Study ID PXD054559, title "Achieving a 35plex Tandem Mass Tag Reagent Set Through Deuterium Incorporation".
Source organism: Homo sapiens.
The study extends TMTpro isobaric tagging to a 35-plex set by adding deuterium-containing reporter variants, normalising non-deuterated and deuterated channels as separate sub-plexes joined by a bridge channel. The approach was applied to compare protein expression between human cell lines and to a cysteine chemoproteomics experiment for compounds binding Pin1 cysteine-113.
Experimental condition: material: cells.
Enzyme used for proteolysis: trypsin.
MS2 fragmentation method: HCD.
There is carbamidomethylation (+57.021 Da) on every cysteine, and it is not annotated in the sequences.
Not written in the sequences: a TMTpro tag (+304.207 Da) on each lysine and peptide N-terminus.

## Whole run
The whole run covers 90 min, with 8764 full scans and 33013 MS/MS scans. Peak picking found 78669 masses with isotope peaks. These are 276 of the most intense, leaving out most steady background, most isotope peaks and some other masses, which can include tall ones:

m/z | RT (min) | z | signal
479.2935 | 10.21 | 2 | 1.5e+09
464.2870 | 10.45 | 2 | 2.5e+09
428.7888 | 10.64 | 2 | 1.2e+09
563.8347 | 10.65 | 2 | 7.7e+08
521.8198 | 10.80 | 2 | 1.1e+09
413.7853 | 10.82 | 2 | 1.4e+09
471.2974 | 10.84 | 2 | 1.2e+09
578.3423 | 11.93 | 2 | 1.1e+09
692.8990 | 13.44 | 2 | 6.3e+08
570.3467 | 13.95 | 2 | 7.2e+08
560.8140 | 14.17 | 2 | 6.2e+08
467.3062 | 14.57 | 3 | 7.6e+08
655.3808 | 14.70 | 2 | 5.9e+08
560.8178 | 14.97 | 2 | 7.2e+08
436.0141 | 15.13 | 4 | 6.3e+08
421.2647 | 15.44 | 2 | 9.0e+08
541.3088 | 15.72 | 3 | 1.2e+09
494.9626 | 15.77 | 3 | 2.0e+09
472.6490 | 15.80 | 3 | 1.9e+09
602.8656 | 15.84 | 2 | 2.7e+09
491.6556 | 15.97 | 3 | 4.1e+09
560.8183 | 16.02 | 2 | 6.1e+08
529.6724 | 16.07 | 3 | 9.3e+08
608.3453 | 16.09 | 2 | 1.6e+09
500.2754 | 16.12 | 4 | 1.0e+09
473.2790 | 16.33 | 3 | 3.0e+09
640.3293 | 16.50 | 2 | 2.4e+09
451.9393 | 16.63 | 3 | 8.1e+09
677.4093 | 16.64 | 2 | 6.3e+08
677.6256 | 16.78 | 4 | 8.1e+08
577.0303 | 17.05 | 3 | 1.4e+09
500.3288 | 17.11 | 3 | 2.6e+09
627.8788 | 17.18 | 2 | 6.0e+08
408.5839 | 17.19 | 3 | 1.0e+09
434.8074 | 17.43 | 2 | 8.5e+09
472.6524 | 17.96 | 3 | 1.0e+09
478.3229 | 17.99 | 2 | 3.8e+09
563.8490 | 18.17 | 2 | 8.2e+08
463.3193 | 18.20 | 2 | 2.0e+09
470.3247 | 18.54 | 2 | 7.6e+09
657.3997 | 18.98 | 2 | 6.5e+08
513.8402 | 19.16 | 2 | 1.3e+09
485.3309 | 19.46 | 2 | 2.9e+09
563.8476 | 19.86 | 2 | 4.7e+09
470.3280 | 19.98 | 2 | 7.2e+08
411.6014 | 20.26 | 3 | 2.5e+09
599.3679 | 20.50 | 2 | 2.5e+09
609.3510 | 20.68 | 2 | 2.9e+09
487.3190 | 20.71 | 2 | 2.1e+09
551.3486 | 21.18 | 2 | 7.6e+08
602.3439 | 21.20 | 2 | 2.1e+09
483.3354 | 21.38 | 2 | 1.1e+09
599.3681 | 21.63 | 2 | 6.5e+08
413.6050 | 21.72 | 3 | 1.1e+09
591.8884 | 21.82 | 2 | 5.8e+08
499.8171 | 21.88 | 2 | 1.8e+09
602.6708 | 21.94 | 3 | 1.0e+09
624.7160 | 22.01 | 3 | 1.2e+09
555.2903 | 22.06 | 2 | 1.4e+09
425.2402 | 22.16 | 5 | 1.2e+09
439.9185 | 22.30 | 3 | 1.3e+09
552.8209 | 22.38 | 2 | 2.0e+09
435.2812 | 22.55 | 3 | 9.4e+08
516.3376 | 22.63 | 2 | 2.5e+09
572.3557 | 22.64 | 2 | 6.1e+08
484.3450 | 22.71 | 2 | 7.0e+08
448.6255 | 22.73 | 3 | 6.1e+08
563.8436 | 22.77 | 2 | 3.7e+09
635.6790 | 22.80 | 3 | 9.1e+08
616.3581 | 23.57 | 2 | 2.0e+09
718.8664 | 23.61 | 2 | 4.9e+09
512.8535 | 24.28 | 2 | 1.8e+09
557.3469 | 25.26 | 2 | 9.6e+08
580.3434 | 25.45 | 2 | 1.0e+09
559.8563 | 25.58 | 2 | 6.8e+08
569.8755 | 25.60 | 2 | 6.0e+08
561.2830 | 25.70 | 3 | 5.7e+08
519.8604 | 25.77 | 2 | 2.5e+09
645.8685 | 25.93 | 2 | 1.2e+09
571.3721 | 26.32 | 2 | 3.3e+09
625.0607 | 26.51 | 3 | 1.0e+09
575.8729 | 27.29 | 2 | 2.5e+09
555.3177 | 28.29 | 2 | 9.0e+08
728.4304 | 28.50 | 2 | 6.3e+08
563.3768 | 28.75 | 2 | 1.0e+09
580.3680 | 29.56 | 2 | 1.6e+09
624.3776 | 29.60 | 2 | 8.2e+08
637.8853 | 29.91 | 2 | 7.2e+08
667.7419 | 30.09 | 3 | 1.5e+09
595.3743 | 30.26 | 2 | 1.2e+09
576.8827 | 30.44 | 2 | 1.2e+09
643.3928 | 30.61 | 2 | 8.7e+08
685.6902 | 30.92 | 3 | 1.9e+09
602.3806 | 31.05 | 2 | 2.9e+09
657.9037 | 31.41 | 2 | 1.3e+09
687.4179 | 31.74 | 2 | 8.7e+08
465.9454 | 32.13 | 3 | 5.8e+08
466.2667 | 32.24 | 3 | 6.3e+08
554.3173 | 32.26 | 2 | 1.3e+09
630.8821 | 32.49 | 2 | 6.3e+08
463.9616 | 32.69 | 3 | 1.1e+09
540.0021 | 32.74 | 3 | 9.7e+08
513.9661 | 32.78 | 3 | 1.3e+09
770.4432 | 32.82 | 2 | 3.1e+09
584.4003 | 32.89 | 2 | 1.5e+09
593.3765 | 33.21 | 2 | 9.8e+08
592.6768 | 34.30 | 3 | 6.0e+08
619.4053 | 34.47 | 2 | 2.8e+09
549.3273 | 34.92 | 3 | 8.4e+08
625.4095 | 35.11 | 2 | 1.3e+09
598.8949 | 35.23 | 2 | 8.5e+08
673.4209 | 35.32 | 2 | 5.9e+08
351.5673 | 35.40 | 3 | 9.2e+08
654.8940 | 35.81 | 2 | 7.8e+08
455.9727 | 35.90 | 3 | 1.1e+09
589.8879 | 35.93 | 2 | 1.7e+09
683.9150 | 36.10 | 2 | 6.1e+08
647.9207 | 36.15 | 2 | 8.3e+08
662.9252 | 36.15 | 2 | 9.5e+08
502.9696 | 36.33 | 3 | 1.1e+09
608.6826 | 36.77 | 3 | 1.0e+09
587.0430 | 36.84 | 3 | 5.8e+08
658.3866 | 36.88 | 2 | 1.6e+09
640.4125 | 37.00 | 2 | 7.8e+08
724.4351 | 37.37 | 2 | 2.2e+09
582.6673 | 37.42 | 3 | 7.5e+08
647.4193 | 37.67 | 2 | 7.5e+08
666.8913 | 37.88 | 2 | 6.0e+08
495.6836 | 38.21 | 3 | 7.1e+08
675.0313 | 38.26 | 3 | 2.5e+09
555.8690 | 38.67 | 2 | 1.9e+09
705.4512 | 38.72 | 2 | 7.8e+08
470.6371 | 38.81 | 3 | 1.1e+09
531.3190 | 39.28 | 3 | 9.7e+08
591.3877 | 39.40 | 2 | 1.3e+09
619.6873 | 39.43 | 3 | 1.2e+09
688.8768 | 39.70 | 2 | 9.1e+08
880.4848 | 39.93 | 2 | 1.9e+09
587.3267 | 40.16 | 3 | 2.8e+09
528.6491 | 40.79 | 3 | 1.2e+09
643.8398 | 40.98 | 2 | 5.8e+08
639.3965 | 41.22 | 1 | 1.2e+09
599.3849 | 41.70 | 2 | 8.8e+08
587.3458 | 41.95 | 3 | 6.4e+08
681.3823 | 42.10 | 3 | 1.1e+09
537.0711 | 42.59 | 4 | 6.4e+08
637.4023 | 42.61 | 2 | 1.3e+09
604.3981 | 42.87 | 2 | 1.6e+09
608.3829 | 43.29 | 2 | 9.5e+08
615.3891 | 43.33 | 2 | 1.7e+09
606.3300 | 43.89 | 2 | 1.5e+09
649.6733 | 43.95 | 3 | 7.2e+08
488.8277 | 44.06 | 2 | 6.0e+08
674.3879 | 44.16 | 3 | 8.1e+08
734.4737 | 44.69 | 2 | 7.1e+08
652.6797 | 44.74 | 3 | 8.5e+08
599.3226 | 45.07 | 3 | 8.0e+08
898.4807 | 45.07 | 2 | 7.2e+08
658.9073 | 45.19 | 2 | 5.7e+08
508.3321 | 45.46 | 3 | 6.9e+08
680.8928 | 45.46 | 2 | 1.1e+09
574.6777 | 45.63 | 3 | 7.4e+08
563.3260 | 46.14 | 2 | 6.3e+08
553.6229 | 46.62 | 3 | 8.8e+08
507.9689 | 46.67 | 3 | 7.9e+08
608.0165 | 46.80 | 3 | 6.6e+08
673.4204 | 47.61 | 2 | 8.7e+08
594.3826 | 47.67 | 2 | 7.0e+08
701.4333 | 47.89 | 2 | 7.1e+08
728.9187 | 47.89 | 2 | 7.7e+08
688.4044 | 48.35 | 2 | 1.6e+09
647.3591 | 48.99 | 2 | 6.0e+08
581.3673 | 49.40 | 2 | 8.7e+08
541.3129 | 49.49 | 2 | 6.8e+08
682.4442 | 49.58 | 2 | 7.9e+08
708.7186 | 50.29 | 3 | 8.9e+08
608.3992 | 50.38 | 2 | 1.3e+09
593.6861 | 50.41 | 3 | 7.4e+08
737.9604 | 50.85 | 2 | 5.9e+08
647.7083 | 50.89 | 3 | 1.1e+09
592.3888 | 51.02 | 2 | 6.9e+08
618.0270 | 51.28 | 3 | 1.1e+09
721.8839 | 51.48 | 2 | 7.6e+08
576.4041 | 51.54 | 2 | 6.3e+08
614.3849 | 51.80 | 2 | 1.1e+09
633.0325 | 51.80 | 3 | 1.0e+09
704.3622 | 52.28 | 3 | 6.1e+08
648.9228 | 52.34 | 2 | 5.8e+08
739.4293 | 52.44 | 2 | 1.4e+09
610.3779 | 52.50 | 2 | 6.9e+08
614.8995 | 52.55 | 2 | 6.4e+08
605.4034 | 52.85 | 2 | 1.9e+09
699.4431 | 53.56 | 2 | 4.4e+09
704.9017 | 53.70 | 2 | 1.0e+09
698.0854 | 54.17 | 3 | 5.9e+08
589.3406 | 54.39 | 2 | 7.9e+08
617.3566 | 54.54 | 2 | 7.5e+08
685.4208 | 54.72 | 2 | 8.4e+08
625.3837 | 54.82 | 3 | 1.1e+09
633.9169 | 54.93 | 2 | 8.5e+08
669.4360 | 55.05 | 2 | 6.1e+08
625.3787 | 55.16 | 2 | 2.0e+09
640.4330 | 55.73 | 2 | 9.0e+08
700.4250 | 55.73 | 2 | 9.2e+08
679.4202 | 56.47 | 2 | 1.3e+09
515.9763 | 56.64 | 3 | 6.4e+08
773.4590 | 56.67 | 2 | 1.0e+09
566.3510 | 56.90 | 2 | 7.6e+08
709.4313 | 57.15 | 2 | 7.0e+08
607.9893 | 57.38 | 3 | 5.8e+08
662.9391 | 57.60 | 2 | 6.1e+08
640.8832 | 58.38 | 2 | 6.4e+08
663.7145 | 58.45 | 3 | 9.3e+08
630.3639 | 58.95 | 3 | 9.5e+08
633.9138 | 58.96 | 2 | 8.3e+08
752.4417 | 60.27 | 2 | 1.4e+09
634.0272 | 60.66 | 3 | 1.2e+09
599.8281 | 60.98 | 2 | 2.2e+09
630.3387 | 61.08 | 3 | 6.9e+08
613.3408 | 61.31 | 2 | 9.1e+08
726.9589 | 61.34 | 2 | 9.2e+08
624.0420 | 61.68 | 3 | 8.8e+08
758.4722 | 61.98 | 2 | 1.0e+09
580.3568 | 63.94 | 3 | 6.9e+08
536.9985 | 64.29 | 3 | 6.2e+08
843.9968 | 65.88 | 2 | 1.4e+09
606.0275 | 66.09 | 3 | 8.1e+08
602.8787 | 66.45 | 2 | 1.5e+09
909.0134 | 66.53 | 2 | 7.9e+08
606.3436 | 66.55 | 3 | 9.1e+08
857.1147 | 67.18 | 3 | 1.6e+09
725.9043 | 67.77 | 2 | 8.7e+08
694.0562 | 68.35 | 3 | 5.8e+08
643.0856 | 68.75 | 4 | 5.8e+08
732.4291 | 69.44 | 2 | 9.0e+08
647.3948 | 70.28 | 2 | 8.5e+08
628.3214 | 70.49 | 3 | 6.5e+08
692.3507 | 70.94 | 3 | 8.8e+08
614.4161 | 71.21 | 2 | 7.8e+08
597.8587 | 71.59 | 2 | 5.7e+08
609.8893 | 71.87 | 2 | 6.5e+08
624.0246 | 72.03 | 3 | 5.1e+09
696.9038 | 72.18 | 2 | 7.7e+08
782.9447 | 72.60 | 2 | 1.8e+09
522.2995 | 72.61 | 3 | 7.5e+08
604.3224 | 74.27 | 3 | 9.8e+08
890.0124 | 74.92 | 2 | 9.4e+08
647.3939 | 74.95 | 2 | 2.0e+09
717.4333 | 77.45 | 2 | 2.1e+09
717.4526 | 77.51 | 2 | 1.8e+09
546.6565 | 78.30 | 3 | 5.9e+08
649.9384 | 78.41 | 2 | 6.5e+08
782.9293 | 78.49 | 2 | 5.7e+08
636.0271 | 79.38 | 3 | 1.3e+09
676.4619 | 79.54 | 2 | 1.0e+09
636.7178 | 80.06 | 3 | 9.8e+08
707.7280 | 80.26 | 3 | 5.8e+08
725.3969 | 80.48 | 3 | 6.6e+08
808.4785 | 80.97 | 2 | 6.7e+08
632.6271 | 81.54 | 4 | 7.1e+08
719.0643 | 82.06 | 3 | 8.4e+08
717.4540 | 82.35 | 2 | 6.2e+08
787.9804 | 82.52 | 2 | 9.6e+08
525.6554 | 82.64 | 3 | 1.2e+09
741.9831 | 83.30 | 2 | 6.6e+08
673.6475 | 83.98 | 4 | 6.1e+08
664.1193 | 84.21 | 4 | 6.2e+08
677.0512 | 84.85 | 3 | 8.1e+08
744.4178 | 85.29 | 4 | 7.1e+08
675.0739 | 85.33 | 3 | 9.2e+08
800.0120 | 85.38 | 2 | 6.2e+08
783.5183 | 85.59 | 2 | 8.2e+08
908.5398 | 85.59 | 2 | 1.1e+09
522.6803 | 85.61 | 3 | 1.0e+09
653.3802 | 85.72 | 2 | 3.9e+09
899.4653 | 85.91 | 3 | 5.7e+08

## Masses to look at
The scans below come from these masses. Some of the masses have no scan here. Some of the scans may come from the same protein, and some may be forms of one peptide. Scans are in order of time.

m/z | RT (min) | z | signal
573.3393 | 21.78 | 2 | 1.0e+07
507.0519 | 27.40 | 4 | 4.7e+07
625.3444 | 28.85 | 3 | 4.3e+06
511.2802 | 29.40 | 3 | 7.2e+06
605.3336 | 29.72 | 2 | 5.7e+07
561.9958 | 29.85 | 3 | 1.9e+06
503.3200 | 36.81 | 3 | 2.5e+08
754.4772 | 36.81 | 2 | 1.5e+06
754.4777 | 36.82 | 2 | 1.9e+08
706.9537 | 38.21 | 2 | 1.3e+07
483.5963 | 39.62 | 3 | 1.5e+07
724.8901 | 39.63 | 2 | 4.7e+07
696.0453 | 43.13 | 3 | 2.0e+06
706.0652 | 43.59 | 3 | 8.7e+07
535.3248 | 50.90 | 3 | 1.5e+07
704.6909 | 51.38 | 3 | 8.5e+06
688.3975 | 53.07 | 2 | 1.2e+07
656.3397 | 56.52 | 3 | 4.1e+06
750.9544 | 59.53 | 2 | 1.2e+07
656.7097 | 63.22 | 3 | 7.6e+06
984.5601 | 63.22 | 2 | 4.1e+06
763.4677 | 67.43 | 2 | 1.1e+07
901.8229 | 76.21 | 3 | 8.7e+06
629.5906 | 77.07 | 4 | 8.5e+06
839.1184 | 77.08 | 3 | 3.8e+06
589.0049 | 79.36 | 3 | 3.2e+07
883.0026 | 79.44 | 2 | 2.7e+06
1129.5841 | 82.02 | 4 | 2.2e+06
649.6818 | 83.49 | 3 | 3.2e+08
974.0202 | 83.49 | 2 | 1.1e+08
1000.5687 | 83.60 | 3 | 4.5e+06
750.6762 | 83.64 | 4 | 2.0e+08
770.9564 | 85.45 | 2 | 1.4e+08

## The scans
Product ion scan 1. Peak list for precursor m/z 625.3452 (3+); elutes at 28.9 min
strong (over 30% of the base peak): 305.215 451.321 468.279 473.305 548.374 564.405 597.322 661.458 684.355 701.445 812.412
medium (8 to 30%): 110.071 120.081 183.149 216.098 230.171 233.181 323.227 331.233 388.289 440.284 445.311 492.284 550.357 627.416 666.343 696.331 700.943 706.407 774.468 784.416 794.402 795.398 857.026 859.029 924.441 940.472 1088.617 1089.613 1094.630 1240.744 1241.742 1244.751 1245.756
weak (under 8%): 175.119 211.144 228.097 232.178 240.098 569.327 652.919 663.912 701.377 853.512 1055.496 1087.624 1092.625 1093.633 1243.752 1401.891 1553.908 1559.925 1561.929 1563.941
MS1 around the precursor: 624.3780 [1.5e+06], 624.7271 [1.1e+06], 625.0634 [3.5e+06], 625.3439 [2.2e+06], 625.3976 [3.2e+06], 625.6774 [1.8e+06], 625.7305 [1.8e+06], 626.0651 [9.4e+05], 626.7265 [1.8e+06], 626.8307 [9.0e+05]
Peak labels:
y1 +K 451.321
y2 +L 564.405
y3 +P 661.458
y3++ 331.233
b1 +Y 468.279
b2 +E 597.322
b3 +S 684.355
b4 +Q 812.412
b5 +Q 940.472
b6 +N[Deamidated] 1055.496
b3-H2O 666.343
b4-H2O 794.402
a1 440.284
a2 569.327
a4 784.416
PL-CO internal 183.149
PL internal 211.144
SQ internal 216.098
cleaved tag 305.215
Plausible peptides:
- YESQQN[Deamidated]GTPLK	confident, 98%
Source protein: Protein PRRC2B (PRRC2B, Q5JSZ5)

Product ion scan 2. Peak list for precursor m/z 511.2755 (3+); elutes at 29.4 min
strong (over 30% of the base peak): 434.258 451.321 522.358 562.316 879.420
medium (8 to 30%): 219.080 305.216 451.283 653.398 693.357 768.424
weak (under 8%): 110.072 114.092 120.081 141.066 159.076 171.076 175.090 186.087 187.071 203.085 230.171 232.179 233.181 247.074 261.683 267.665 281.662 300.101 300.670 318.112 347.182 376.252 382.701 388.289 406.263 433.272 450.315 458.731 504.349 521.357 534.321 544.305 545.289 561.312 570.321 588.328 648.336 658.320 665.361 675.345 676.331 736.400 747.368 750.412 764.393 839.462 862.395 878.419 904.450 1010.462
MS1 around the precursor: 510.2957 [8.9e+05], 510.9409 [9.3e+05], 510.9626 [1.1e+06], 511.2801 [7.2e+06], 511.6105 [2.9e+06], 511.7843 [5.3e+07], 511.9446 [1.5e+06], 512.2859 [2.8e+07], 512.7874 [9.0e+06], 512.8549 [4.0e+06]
Peak labels:
y1 +K 451.321
y2 +A 522.358
y2++ 261.683
y3 +M 653.398
y4 +D 768.424
y5 +A 839.462
b1 +E 434.258
b2 +Q 562.316
b3 +M 693.357
b4 +A 764.393
b5 +D 879.420
b6 +M 1010.462
y2-H2O 504.349
y4-H2O 750.412
b2-H2O 544.305
b2-NH3 545.289
b3-H2O 675.345
b3-NH3 676.331
b4-NH3 747.368
b5-NH3 862.395
a1 406.263
a2 534.321
a3 665.361
a4 736.400
AD-CO internal 159.076
MA-CO internal 175.090
AD internal 187.071
MA internal 203.085
DM-CO internal 219.080
DM internal 247.074
MAD internal 318.112
cleaved tag 305.216
Plausible peptides:
- EQMADMAK	confident, 99%
Source protein: Msx2-interacting protein (SPEN, Q96T58)

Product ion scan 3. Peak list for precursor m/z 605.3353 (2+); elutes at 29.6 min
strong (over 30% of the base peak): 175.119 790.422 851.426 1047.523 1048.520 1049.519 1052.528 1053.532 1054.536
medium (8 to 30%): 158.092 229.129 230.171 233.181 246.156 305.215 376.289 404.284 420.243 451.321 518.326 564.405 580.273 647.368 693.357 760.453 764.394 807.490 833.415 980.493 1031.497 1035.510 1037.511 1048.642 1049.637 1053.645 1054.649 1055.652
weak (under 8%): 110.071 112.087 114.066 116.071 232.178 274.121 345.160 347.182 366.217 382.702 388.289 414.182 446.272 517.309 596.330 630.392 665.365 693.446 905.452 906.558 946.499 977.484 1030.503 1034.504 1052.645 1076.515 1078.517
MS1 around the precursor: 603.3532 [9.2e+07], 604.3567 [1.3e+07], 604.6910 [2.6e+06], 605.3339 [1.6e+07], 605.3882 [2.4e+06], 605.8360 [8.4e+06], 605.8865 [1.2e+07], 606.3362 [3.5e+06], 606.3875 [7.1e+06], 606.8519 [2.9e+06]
Peak labels:
y1 +R 175.119
y2 +A 246.156
y4 +SI 446.272
y5 +A 517.309
y6 +L 630.392
y7 +C 790.422
b1 +D 420.243
b2 +C 580.273
b3 +L 693.357
b4 +A 764.394
b5 +S 851.426
y1-NH3 158.092
y2-NH3 229.129
b5-H2O 833.415
b6-H2O 946.499
a3 665.365
p-H2O++ 596.330
CLA internal 345.160
imm R-NH3 112.087
cleaved tag 305.215
Plausible peptides:
- DCLASIAR	confident, 99%
Source protein: Tubulin--tyrosine ligase-like protein 12 (TTLL12, Q14166)

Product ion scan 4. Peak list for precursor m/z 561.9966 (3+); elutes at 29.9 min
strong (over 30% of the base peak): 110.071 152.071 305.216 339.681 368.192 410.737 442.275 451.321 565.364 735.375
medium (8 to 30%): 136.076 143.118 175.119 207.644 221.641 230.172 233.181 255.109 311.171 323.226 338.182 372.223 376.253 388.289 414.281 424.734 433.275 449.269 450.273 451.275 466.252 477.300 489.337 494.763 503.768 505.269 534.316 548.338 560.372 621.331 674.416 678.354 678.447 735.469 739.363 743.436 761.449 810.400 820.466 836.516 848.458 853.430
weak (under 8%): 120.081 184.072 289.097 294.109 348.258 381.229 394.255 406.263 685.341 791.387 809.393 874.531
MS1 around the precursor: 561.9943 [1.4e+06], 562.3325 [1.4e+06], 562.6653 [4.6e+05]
Peak labels: none
Plausible peptides: no reliable match

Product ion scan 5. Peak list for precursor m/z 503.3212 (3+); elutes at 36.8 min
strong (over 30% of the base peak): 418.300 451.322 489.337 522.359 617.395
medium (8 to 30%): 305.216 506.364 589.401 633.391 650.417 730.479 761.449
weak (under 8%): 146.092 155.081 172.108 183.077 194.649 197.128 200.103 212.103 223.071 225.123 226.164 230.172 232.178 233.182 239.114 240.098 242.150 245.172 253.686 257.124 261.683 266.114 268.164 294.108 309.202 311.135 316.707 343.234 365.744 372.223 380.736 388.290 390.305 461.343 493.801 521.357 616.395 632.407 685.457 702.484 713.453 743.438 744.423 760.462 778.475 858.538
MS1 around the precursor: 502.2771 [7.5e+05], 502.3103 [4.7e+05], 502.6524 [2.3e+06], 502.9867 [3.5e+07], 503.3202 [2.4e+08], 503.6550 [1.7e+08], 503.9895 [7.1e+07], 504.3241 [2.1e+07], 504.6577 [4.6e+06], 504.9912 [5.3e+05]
Peak labels:
y1 +K 451.322
y1++ 226.164
y2 +A 522.359
y2++ 261.683
y3 +Q 650.417
y4 +Q 778.475
b1 +L 418.300
b2 +A 489.337
b3 +Q 617.395
b4 +I 730.479
b5 +Q 858.538
y3-H2O 632.407
y3-NH3 633.391
y4-H2O 760.462
y4-NH3 761.449
b4-NH3 713.453
a1 390.305
a2 461.343
a3 589.401
a4 702.484
AQ-CO internal 172.108
AQ internal 200.103
QI internal 242.150
QQ internal 257.124
cleaved tag 305.216
Plausible peptides:
- LAQIQQAK	confident, 99%
Source protein: Double-stranded RNA-binding protein Staufen homolog 1 (STAU1, O95793) (or a close relative)

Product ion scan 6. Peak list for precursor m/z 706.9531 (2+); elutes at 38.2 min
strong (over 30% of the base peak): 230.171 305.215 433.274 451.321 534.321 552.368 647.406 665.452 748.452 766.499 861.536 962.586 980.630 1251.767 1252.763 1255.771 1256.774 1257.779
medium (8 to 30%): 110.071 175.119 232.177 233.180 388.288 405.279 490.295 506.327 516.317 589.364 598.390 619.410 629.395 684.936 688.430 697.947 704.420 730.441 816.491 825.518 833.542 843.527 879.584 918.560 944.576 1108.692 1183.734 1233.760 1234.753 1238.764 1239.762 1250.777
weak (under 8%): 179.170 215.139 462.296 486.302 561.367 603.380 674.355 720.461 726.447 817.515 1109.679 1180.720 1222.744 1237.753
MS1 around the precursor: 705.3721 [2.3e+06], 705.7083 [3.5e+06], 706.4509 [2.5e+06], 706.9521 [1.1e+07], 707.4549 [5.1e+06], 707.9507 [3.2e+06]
Peak labels:
y1 +K 451.321
y2 +T 552.368
y3 +L 665.452
y4 +T 766.499
y5 +I 879.584
y6 +T 980.630
b1 +Q 433.274
b2 +T 534.321
b3 +I 647.406
b4 +T 748.452
b5 +L 861.536
b6 +T 962.586
b3-H2O 629.395
b4-H2O 730.441
b5-H2O 843.527
b6-H2O 944.576
a1 405.279
a2 506.327
a3 619.410
a4 720.461
a5 833.542
p-H2O++ 697.947
TI internal 215.139
cleaved tag 305.215
Plausible peptides:
- QTITLTK	confident, 99%
Source protein: Protein strawberry notch homolog 1 (SBNO1, A3KN83)

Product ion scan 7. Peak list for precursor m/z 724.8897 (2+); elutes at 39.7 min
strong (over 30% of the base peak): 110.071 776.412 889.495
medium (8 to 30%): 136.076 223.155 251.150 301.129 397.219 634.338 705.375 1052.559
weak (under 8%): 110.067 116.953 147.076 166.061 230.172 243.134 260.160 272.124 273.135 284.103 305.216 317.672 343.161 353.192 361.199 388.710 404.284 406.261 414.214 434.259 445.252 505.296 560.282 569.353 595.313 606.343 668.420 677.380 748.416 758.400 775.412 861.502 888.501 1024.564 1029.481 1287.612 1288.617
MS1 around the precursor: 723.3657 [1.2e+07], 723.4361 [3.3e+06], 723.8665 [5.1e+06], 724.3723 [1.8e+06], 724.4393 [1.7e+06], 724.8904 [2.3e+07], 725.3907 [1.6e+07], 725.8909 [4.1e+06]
Peak labels:
y1 +Q 147.076
y2 +L 260.160
y3 +H 397.219
y4 +Y 560.282
b1 +E 434.259
b2 +A 505.296
b3 +E 634.338
b4 +A 705.375
b5 +A 776.412
b6 +I 889.495
b7 +Y 1052.559
b8++ +H 595.313
y2-NH3 243.134
b5-H2O 758.400
a1 406.261
a3 606.343
a4 677.380
a5 748.416
a6 861.502
a7 1024.564
HL-CO internal 223.155
HL internal 251.150
AEA internal 272.124
YH-CO internal 273.135
YH internal 301.129
AEAA internal 343.161
IYH internal 414.214
imm H 110.071
imm Y 136.076
cleaved tag 305.216
Plausible peptides:
- EAEAAIYHLQ	confident, 99%
Source protein: Pyruvate kinase PKM (PKM, P14618)

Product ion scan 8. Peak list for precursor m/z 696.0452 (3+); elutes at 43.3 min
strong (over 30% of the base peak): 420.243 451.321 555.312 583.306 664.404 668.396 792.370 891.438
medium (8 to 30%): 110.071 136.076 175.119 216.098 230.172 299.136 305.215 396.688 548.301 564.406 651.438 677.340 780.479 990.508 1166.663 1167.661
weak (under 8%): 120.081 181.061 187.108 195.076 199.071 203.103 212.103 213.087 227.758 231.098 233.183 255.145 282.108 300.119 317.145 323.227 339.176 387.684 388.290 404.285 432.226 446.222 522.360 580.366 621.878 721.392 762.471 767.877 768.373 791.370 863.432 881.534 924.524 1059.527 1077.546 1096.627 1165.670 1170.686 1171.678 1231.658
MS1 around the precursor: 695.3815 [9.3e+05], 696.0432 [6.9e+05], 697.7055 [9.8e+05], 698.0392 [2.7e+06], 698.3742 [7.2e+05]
Peak labels:
y1 +K 451.321
y2 +L 564.406
y3 +S 651.438
y4 +E 780.479
y5 +T 881.534
y7 +SQ 1096.627
b1 +D 420.243
b2 +Q 548.301
b3 +E 677.340
b4 +D 792.370
b5 +V 891.438
b6 +V 990.508
b7 +S 1077.546
y4-H2O 762.471
b7-H2O 1059.527
VS internal 187.108
TE-CO internal 203.103
TE-H2O internal 213.087
SQ internal 216.098
TE internal 231.098
SQT-H2O internal 299.136
SQT internal 317.145
cleaved tag 305.215
Plausible peptides:
- DQEDVVSQTESLK	confident, 99%
Source protein: Msx2-interacting protein (SPEN, Q96T58)

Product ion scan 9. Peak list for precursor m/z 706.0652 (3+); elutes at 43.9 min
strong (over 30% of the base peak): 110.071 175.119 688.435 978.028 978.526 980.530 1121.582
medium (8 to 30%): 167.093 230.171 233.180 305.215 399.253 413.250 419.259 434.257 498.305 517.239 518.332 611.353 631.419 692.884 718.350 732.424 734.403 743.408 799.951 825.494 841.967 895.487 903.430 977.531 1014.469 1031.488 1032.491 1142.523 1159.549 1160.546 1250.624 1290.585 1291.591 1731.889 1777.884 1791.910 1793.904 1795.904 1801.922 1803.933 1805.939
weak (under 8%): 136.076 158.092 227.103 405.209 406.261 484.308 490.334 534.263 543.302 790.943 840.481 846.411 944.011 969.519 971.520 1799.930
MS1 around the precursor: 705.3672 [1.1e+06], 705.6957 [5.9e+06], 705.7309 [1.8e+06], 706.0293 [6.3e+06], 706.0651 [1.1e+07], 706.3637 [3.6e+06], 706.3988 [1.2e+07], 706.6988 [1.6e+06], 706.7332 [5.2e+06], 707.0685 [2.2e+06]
Peak labels:
y1 +R 175.119
y3 +TE 405.209
y6 +TLL 732.424
y7 +Y 895.487
y9 +PE 1121.582
y10 +E 1250.624
y11++ +K 841.967
b1 +E 434.257
b3++ +KE 498.305
b5++ +PE 611.353
b6++ +Y 692.884
b7++ +T 743.408
b8++ +L 799.951
y1-NH3 158.092
b7-H2O++ 734.403
b8-H2O++ 790.943
a1 406.261
imm Y 136.076
cleaved tag 305.215
Plausible peptides:
- EKEPEYTLLTER	confident, 99%
Source protein: Double-stranded RNA-binding protein Staufen homolog 1 (STAU1, O95793)
Likely also present: NVLGHMQQGGAPSPFDR (3+), giving y4 534.263, b4 688.435, y6 718.350, b5 825.494, y8 846.411, y9 903.430, y10 1031.488, y11 1159.549, y12 1290.585

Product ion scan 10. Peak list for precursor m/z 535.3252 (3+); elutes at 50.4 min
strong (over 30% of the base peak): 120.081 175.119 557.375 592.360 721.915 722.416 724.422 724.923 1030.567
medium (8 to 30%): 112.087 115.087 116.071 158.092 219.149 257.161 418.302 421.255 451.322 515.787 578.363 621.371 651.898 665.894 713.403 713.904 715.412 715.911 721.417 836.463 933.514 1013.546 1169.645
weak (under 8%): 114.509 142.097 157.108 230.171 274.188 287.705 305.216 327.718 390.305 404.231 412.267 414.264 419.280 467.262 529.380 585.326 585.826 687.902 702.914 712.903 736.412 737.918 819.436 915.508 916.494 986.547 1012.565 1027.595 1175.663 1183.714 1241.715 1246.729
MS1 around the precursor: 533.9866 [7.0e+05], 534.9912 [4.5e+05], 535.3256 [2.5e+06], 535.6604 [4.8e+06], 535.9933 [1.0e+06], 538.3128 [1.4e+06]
Peak labels:
y1 +R 175.119
y2 +V 274.188
y3 +F 421.255
y5 +SL 621.371
y6 +T 722.416
y7 +N 836.463
y8 +P 933.514
y8++ 467.262
y9 +P 1030.567
y9++ 515.787
b1 +L 418.302
b2++ +R 287.705
b8 1183.714
b8++ 592.360
b9++ +F 665.894
y1-H2O 157.108
y1-NH3 158.092
y2-NH3 257.161
y3-NH3 404.231
y7-NH3 819.436
y8-H2O 915.508
y8-NH3 916.494
y9-H2O 1012.565
y9-NH3 1013.546
y10-NH3 1169.645
y10-NH3++ 585.326
b2-NH3 557.375
b3-NH3++ 327.718
a1 390.305
imm R-NH3 112.087
imm F 120.081
cleaved tag 305.216
y10-NH3++ 13C 585.826
Plausible peptides:
- LRPPNTSLFVR	confident, 99%
Source protein: Serine/arginine-rich splicing factor 10 (SRSF10, O75494)

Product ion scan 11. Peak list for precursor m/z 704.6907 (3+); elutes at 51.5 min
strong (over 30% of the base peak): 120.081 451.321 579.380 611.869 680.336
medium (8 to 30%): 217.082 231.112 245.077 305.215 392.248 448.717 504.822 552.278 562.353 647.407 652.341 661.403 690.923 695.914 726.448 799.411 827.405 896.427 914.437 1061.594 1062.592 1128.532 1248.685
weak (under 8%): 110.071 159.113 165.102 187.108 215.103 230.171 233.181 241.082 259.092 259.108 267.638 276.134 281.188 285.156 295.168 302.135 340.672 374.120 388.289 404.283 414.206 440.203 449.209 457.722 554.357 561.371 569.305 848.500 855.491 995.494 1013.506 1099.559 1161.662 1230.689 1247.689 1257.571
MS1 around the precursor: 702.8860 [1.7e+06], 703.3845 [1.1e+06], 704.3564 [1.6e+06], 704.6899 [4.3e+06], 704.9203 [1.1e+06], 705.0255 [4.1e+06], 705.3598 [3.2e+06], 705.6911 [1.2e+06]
Peak labels:
y1 +K 451.321
y2 +Q 579.380
y3 +F 726.448
y4 +E 855.491
y6 +DE 1099.559
b1 +S 392.248
b2 +C 552.278
b3 +Q 680.336
b4 +F 827.405
b5 +S 914.437
b6 +V 1013.506
b7 +D 1128.532
b8 +E 1257.571
y2-H2O 561.371
y2-NH3 562.353
b5-H2O 896.427
b6-H2O 995.494
a3 652.341
a4 799.411
SV-CO internal 159.113
SV internal 187.108
VD internal 215.103
DE-CO internal 217.082
EE-H2O internal 241.082
DE internal 245.077
EE internal 259.092
QF internal 276.134
SVD internal 302.135
DEE internal 374.120
imm F 120.081
cleaved tag 305.215
Plausible peptides:
- SCQFSVDEEFQK	confident, 99%
Source protein: Transcription initiation factor IIE subunit beta (GTF2E2, P29084)

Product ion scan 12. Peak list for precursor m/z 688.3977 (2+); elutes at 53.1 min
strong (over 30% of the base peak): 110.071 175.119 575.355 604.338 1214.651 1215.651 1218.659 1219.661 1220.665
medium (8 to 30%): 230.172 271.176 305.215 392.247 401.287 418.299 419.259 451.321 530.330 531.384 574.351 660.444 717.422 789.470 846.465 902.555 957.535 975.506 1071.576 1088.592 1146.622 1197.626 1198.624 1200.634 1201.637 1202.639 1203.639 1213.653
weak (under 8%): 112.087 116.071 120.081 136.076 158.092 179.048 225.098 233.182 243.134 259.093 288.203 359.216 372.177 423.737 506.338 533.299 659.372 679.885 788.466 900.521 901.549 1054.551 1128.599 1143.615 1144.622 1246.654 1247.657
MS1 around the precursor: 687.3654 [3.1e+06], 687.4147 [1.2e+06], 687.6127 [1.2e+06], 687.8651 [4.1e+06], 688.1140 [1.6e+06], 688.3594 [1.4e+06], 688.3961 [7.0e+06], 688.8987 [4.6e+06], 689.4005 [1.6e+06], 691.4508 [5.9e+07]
Peak labels:
y1 +R 175.119
y2 +I 288.203
y3 +L 401.287
y4 +E 530.330
y5 +E 659.372
y8 +GAL 900.521
y9 +G 957.535
b1 +N 419.259
b3 +GG 533.299
b4 +A 604.338
b5 +L 717.422
b6 +E 846.465
b7 +E 975.506
b8 +L 1088.592
y1-NH3 158.092
y2-NH3 271.176
p-NH3++ 679.885
LEE internal 372.177
imm R-NH3 112.087
cleaved tag 305.215
Plausible peptides:
- NGGALEELIR	confident, 99%
Source protein: Dehydrogenase/reductase SDR family member 7B (DHRS7B, Q6IAN0)

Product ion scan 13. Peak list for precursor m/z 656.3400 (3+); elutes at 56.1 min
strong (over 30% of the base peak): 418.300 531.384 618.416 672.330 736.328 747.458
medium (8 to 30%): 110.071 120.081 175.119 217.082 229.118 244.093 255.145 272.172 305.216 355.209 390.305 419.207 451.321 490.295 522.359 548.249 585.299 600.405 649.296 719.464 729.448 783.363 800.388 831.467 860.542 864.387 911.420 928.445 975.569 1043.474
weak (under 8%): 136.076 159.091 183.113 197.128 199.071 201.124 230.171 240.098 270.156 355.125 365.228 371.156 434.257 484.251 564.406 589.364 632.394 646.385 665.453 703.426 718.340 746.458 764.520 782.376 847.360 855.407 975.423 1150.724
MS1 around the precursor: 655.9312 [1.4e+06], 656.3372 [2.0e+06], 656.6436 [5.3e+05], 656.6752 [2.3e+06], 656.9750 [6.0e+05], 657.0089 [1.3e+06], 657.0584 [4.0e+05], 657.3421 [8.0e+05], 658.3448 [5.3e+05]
Peak labels:
y1 +R 175.119
y2 +P 272.172
y3 +M[Oxidation] 419.207
y4 +E 548.249
y5 +T 649.296
y6 +S 736.328
y7 +Q 864.387
b1 +L 418.300
b2 +L 531.384
b3 +S 618.416
b4 +E 747.458
b5 +L 860.542
b6 +D 975.569
y2-NH3 255.145
y3-CH4SO 355.209
y4-CH4SO 484.251
y5-CH4SO 585.299
y6-CH4SO 672.330
y7-CH4SO 800.388
y7-NH3 847.360
y8-CH4SO 928.445
y8-NH3 975.423
y9-CH4SO 1043.474
b3-H2O 600.405
b4-H2O 729.448
a1 390.305
a4 719.464
LS-H2O internal 183.113
SE-H2O internal 199.071
LS internal 201.124
SE internal 217.082
LD internal 229.118
DQ internal 244.093
cleaved tag 305.216
Plausible peptides:
- LLSELDQQSTEM[Oxidation]PR	confident, 99%
Source protein: Double-stranded RNA-binding protein Staufen homolog 1 (STAU1, O95793)

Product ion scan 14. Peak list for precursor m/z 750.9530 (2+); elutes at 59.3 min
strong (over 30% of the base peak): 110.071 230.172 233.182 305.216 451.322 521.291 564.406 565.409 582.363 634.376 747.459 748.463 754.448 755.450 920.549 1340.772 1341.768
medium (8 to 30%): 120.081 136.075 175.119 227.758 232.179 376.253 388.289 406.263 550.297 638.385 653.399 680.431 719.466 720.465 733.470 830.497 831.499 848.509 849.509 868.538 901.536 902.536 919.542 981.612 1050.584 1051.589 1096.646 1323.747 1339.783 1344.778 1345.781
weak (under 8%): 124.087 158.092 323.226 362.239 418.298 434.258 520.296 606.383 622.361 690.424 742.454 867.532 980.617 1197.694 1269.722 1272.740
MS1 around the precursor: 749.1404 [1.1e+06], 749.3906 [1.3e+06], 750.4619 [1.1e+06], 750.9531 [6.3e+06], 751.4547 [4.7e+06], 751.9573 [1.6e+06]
Peak labels:
y1 +K 451.322
y2 +M 582.363
y3 +A 653.399
y4 +T 754.448
y5 +I 867.532
y6 +L 980.617
b1 +T 406.263
b2 +D 521.291
b3 +L 634.376
b4 +I 747.459
b5 +T 848.509
b6 +A 919.542
b7 +M 1050.584
b5-H2O 830.497
b6-H2O 901.536
a3 606.383
a4 719.466
cleaved tag 305.216
Plausible peptides:
- TDLITAMK	confident, 99%
Source protein: Protein Jade-1 (JADE1, Q6IE81) (or a close relative)

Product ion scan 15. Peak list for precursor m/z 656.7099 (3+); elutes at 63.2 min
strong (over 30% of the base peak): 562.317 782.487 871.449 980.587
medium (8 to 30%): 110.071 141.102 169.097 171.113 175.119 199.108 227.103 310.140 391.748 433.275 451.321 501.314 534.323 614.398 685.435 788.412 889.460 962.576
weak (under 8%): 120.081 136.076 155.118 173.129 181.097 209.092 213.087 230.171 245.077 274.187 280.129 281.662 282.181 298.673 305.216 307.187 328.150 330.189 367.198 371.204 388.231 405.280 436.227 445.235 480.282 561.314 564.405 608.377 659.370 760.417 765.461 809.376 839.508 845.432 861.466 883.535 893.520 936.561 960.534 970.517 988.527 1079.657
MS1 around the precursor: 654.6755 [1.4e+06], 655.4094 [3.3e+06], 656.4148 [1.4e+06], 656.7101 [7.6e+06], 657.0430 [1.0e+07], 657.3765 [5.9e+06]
Peak labels:
y1 +R 175.119
y2 +V 274.187
y3 +N 388.231
y4 +L 501.314
y5 +L 614.398
y6 +A 685.435
y7 +P 782.487
y7++ 391.748
y8 +T 883.535
y9 +P 980.587
y10 +V 1079.657
b1 +Q 433.275
b2 +E 562.317
b3 +P 659.370
b4 +E 788.412
b5 +T 889.460
b6 +V 988.527
y3-NH3 371.204
y7-NH3 765.461
y9-H2O 962.576
b5-H2O 871.449
b6-H2O 970.517
a1 405.280
a2 534.323
a4 760.417
a5 861.466
a6 960.534
PA-CO internal 141.102
PA internal 169.097
PT-CO internal 171.113
PT-H2O internal 181.097
PT internal 199.108
EP-H2O internal 209.092
EP internal 227.103
PAL internal 282.181
PET-H2O internal 310.140
PET internal 328.150
PTPA internal 367.198
PTPAL internal 480.282
PALLNV internal 608.377
cleaved tag 305.216
Plausible peptides:
- QEPETVPTPALLNVR	confident, 99%
Source protein: Protein strawberry notch homolog 1 (SBNO1, A3KN83)

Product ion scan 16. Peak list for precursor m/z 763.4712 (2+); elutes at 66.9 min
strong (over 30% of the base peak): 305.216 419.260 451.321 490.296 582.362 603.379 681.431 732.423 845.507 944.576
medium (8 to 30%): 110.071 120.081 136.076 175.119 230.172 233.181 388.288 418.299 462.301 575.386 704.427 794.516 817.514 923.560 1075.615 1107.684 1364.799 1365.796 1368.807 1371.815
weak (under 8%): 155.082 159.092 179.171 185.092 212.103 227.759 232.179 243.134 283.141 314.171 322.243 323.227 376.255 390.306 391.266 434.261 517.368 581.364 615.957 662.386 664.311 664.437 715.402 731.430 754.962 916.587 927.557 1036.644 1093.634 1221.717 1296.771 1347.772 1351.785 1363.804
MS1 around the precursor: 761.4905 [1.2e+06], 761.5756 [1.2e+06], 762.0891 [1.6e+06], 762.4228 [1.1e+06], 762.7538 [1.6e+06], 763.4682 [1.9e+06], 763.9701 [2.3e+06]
Peak labels:
y1 +K 451.321
y2 +M 582.362
y3 +V 681.431
y4 +I 794.516
y5 +E 923.560
y6 +L 1036.644
y7 +A 1107.684
b1 +N 419.260
b2 +A 490.296
b3 +L 603.379
b4 +E 732.423
b5 +I 845.507
b6 +V 944.576
b7 +M 1075.615
b4-NH3 715.402
b6-NH3 927.557
a1 391.266
a2 462.301
a3 575.386
a4 704.427
a5 817.514
a6 916.587
p-NH3++ 754.962
LE internal 243.134
ALE internal 314.171
cleaved tag 305.216
Plausible peptides:
- NALEIVMK	confident, 99%
Source protein: Protein strawberry notch homolog 1 (SBNO1, A3KN83)

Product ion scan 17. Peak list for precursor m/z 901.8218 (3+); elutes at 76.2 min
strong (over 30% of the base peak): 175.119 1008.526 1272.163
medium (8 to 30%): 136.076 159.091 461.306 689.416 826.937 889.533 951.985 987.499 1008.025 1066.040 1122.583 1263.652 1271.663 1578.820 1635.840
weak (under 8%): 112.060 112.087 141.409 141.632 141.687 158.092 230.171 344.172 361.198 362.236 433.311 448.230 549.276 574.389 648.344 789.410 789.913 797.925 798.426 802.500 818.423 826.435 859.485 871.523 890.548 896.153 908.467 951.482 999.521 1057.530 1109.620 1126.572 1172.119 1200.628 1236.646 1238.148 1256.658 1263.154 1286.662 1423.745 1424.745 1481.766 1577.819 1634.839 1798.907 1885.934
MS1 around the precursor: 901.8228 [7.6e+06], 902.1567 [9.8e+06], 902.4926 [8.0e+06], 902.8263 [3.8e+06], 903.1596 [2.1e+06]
Peak labels:
y1 +R 175.119
y2 +W 361.198
y3 +S 448.230
y4 +T 549.276
y5 +V 648.344
y8 +PQN 987.499
y14++ 797.925
y15++ +G 826.435
y17++ +SY 951.482
y18++ +L 1008.025
b1 +G 362.236
b2 +V 461.306
b3 +L 574.389
b4 +D 689.416
b5 +L 802.500
b6 +S 889.533
b8 +YG 1109.620
b20++ 1172.119
y1-NH3 158.092
y2-NH3 344.172
y9-NH3 1126.572
y12-NH3 1423.745
y14-NH3 1577.819
y14-NH3++ 789.410
y15-NH3 1634.839
y18-NH3++ 999.521
b6-H2O 871.523
b21-NH3++ 1256.658
a2 433.311
p-NH3+++ 896.153
imm R-NH3 112.087
imm Y 136.076
imm W 159.091
y14-NH3++ 13C 789.913
y14++ 13C 798.426
y15++ 13C 826.937
y12-NH3 13C 1424.745
Plausible peptides:
- GVLDLSYGPGPSLRPQNVTSWR	confident, 99%
Source protein: Protein PRRC2B (PRRC2B, Q5JSZ5)

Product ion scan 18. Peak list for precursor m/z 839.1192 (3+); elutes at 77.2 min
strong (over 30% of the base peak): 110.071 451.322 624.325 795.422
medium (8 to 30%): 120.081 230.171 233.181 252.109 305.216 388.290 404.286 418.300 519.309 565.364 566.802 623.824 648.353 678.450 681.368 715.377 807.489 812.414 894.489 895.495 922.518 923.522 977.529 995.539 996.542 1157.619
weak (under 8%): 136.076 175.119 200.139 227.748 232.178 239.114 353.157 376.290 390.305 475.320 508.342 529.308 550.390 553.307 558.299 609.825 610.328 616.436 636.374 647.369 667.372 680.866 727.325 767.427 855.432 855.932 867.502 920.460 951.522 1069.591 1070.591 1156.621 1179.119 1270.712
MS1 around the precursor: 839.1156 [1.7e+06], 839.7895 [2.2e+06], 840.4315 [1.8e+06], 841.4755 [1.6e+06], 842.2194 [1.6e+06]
Peak labels:
y1 +K 451.322
y2 +N 565.364
y3 +I 678.450
y4 +E 807.489
y5 +D 922.518
y6 +F 1069.591
y7 +S 1156.621
b1 +V 404.286
b2 +D 519.309
b3 +E 648.353
b4 +F 795.422
b5 +V 894.489
b6 +T 995.539
b7++ +H 566.802
b8++ +N 623.824
b6-H2O 977.529
a1 376.290
a4 767.427
TH internal 239.114
HN internal 252.109
THN internal 353.157
imm H 110.071
imm F 120.081
cleaved tag 305.216
y5 13C 923.522
b6 13C 996.542
y6 13C 1070.591
Plausible peptides:
- VDEFVTHNLSFDEINK	confident, 99%
Source protein: Alcohol dehydrogenase class-3 (ADH5, P11766)

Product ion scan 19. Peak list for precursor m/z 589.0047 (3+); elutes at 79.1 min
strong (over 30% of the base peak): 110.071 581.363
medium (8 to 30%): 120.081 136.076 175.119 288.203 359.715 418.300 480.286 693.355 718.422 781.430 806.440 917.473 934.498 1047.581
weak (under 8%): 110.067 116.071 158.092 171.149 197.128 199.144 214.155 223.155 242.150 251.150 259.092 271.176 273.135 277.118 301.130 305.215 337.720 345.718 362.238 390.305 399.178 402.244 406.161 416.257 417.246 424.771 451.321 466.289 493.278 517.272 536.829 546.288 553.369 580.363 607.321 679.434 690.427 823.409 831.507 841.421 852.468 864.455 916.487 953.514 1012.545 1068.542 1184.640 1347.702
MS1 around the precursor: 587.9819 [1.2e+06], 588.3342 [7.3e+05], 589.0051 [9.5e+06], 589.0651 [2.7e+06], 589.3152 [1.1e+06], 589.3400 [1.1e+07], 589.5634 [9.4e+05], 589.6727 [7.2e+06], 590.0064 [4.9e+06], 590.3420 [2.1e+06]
Peak labels:
y1 +R 175.119
y2 +L 288.203
y3 +E 417.246
y4 +E 546.288
y5 +F 693.355
y6 +L 806.440
y7 +Q 934.498
y8 +L 1047.581
y9 +H 1184.640
y10 +Y 1347.702
b1 +I 418.300
b2 +Y 581.363
b3 +H 718.422
b3++ 359.715
b4 +L 831.507
b4++ 416.257
b5++ +Q 480.286
b6++ +L 536.829
y1-NH3 158.092
y2-NH3 271.176
y7-H2O 916.487
y7-NH3 917.473
a1 390.305
a2 553.369
a3 690.427
LQ-CO internal 214.155
HL-CO internal 223.155
LQ internal 242.150
HL internal 251.150
EE internal 259.092
YH-CO internal 273.135
FE internal 277.118
YH internal 301.130
FEE internal 406.161
imm H 110.071
imm F 120.081
imm Y 136.076
cleaved tag 305.215
Plausible peptides:
- IYHLQLFEELR	confident, 99%
Source protein: Pyruvate kinase PKM (PKM, P14618)

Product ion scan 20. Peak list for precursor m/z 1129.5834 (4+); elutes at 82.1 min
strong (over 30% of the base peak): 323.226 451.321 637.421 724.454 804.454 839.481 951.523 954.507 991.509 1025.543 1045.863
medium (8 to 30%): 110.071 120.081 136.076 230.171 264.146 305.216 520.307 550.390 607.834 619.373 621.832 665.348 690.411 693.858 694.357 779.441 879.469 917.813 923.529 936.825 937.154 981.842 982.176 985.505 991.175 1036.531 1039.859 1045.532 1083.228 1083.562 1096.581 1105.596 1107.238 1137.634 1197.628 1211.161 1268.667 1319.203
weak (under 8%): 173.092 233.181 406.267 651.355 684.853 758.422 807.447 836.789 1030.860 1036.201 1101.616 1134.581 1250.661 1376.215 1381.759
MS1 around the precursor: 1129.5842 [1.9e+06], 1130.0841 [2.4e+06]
Peak labels: none
Plausible peptides: unknown

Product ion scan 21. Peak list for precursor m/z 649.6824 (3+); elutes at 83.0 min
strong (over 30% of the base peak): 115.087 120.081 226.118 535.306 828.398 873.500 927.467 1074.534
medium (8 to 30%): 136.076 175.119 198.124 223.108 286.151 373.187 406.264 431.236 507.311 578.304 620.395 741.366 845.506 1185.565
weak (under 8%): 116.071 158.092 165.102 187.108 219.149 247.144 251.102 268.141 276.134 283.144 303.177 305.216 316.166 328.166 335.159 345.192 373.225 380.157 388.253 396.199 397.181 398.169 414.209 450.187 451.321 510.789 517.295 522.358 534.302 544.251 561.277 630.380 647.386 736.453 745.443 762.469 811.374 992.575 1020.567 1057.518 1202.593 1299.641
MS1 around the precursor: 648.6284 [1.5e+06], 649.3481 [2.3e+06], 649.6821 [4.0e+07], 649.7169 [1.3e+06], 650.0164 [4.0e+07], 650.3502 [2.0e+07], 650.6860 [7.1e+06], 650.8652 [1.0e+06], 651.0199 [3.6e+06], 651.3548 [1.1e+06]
Peak labels:
y1 +R 175.119
y2 +Q 303.177
y3 +Q 431.236
y4 +F 578.304
y5 +Y 741.366
y6 +S 828.398
y7 +V 927.467
y8 +F 1074.534
y9 +Q 1202.593
y10 +P 1299.641
b1 +T 406.264
b2 +E 535.306
b4 +LP 745.443
b5 +Q 873.500
b6 +F 1020.567
y1-NH3 158.092
y2-NH3 286.151
y3-NH3 414.209
y4-NH3 561.277
y6-NH3 811.374
y8-NH3 1057.518
y9-NH3 1185.565
b2-H2O 517.295
b3-H2O 630.380
a2 507.311
a3 620.395
a5 845.506
a6 992.575
VS internal 187.108
PQ-CO internal 198.124
FV-CO internal 219.149
SY-CO internal 223.108
PQ internal 226.118
FV internal 247.144
SY internal 251.102
QF internal 276.134
PQF internal 373.187
SYF internal 398.169
imm F 120.081
imm Y 136.076
cleaved tag 305.216
Plausible peptides:
- TELPQFVSYFQQR	confident, 99%
Source protein: Tubulin--tyrosine ligase-like protein 12 (TTLL12, Q14166)

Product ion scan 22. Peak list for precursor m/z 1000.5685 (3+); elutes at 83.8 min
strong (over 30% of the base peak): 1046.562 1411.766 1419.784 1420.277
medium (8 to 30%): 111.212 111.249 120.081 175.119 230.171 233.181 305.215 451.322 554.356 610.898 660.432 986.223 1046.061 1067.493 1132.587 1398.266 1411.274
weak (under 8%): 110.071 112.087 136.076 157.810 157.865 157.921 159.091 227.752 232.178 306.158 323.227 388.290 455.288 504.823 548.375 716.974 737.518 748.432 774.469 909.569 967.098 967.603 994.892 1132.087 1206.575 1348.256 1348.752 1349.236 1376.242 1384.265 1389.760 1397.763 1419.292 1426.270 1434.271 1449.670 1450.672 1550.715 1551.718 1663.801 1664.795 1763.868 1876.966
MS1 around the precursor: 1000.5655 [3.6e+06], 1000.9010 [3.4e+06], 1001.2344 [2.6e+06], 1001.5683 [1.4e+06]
Peak labels:
y1 +R 175.119
y2 +M 306.158
y10 1067.493
y19++ 1046.061
y21++ +GD 1132.087
b1 +K 737.518
b3 +GD 909.569
b3++ 455.288
b4++ +V 504.823
b5++ +V 554.356
b6++ +I 610.898
b7++ +V 660.432
b8++ +L 716.974
b12++ 967.098
y11-NH3 1206.575
y13-NH3 1449.670
y14-NH3 1550.715
y15-NH3 1663.801
p-NH3+++ 994.892
imm R-NH3 112.087
imm F 120.081
imm W 159.091
cleaved tag 305.215
b12++ 13C 967.603
y19++ 13C 1046.562
y13-NH3 13C 1450.672
y14-NH3 13C 1551.718
y15-NH3 13C 1664.795
Plausible peptides:
- KGDVVIVLTGWRPGSGFTNTMR	fairly confident, 90%
Source protein: Pyruvate kinase PKM (PKM, P14618)

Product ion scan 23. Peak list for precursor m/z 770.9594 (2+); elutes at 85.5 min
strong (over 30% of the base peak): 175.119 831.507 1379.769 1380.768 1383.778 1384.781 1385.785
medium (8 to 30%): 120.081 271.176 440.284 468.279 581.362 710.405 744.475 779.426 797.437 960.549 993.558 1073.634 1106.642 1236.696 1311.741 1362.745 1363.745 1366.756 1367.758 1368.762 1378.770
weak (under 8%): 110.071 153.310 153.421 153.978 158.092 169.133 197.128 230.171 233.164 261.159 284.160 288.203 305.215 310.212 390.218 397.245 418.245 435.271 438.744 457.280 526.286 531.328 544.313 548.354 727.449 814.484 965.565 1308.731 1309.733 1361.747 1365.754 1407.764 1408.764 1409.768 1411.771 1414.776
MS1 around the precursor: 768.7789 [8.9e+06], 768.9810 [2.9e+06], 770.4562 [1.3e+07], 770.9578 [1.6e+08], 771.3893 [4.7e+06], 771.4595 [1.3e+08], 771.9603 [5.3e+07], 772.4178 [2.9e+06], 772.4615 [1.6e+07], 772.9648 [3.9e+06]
Peak labels:
y1 +R 175.119
y2 +L 288.203
y3 +F 435.271
y4 +L 548.354
y6 +PV 744.475
y7 +S 831.507
y8 +E 960.549
y9 +I 1073.634
b1 +Y 468.279
b2 +I 581.362
b3 +E 710.405
b4 +S 797.437
b6 +PV 993.558
b7 +L 1106.642
y1-NH3 158.092
y2-NH3 271.176
y3-NH3 418.245
y4-NH3 531.328
y6-NH3 727.449
y7-NH3 814.484
b4-H2O 779.426
a1 440.284
a6 965.565
SPV internal 284.160
PVL internal 310.212
SPVL internal 397.245
PVLF internal 457.280
imm F 120.081
cleaved tag 305.215
Plausible peptides:
- YIESPVLFLR	confident, 99%
Source protein: Tubulin--tyrosine ligase-like protein 12 (TTLL12, Q14166)

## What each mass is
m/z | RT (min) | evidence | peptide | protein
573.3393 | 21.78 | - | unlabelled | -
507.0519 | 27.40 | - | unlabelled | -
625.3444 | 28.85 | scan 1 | YESQQN[Deamidated]GTPLK | PRRC2B
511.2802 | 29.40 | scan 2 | EQMADMAK | SPEN
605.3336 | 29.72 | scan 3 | DCLASIAR | TTLL12
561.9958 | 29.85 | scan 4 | unlabelled | -
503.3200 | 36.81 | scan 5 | LAQIQQAK | STAU1 (or a close relative)
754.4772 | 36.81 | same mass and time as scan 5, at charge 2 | LAQIQQAK | STAU1 (or a close relative)
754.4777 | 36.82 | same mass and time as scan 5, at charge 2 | LAQIQQAK | STAU1 (or a close relative)
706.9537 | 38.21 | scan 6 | QTITLTK | SBNO1
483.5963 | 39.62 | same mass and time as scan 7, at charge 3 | EAEAAIYHLQ | PKM
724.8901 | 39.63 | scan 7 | EAEAAIYHLQ | PKM
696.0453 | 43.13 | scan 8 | DQEDVVSQTESLK | SPEN
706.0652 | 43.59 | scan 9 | EKEPEYTLLTER | STAU1
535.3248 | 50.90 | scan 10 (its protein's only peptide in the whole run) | LRPPNTSLFVR | SRSF10 (rests on one peptide)
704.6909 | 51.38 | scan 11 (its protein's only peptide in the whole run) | SCQFSVDEEFQK | GTF2E2 (rests on one peptide)
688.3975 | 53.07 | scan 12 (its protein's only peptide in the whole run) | NGGALEELIR | DHRS7B (rests on one peptide)
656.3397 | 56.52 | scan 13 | LLSELDQQSTEM[Oxidation]PR | STAU1
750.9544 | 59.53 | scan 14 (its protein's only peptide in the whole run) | TDLITAMK | JADE1 (or a close relative) (rests on one peptide)
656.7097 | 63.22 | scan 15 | QEPETVPTPALLNVR | SBNO1
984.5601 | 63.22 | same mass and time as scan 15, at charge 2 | QEPETVPTPALLNVR | SBNO1
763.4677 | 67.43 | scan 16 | NALEIVMK | SBNO1
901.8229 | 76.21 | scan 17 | GVLDLSYGPGPSLRPQNVTSWR | PRRC2B
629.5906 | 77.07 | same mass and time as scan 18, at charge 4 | VDEFVTHNLSFDEINK | ADH5
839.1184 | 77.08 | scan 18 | VDEFVTHNLSFDEINK | ADH5
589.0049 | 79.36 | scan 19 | IYHLQLFEELR | PKM
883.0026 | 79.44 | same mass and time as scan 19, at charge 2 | IYHLQLFEELR | PKM
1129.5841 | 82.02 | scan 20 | unlabelled | -
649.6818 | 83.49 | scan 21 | TELPQFVSYFQQR | TTLL12
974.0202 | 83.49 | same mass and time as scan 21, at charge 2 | TELPQFVSYFQQR | TTLL12
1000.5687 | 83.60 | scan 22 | KGDVVIVLTGWRPGSGFTNTMR | PKM
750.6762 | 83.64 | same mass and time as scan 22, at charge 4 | KGDVVIVLTGWRPGSGFTNTMR | PKM
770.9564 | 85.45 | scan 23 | YIESPVLFLR | TTLL12

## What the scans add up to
- Scans 1 and 17: 2 peptides of Protein PRRC2B (PRRC2B, Q5JSZ5). These scans cover residues 189-210 and 1456-1466 of its 2229 residues.
- Scans 2 and 8: 2 peptides of Msx2-interacting protein (SPEN, Q96T58). These scans cover residues 1318-1325 and 3584-3596 of its 3664 residues.
- Scans 3, 21 and 23: 3 peptides of Tubulin--tyrosine ligase-like protein 12 (TTLL12, Q14166). These scans cover residues 369-376, 395-407 and 452-461 of its 644 residues.
- Scans 5, 9 and 13: 3 peptides of Double-stranded RNA-binding protein Staufen homolog 1 (STAU1, O95793). These scans cover residues 291-298, 300-311 and 552-565 of its 577 residues. 1 of the peptides could also come from a close relative.
- Scans 6, 15 and 16: 3 peptides of Protein strawberry notch homolog 1 (SBNO1, A3KN83). These scans cover residues 65-79, 116-122 and 1044-1051 of its 1393 residues.
- Scans 7, 19 and 22: 3 peptides of Pyruvate kinase PKM (PKM, P14618). These scans cover residues 384-399 and 505-526 of its 531 residues.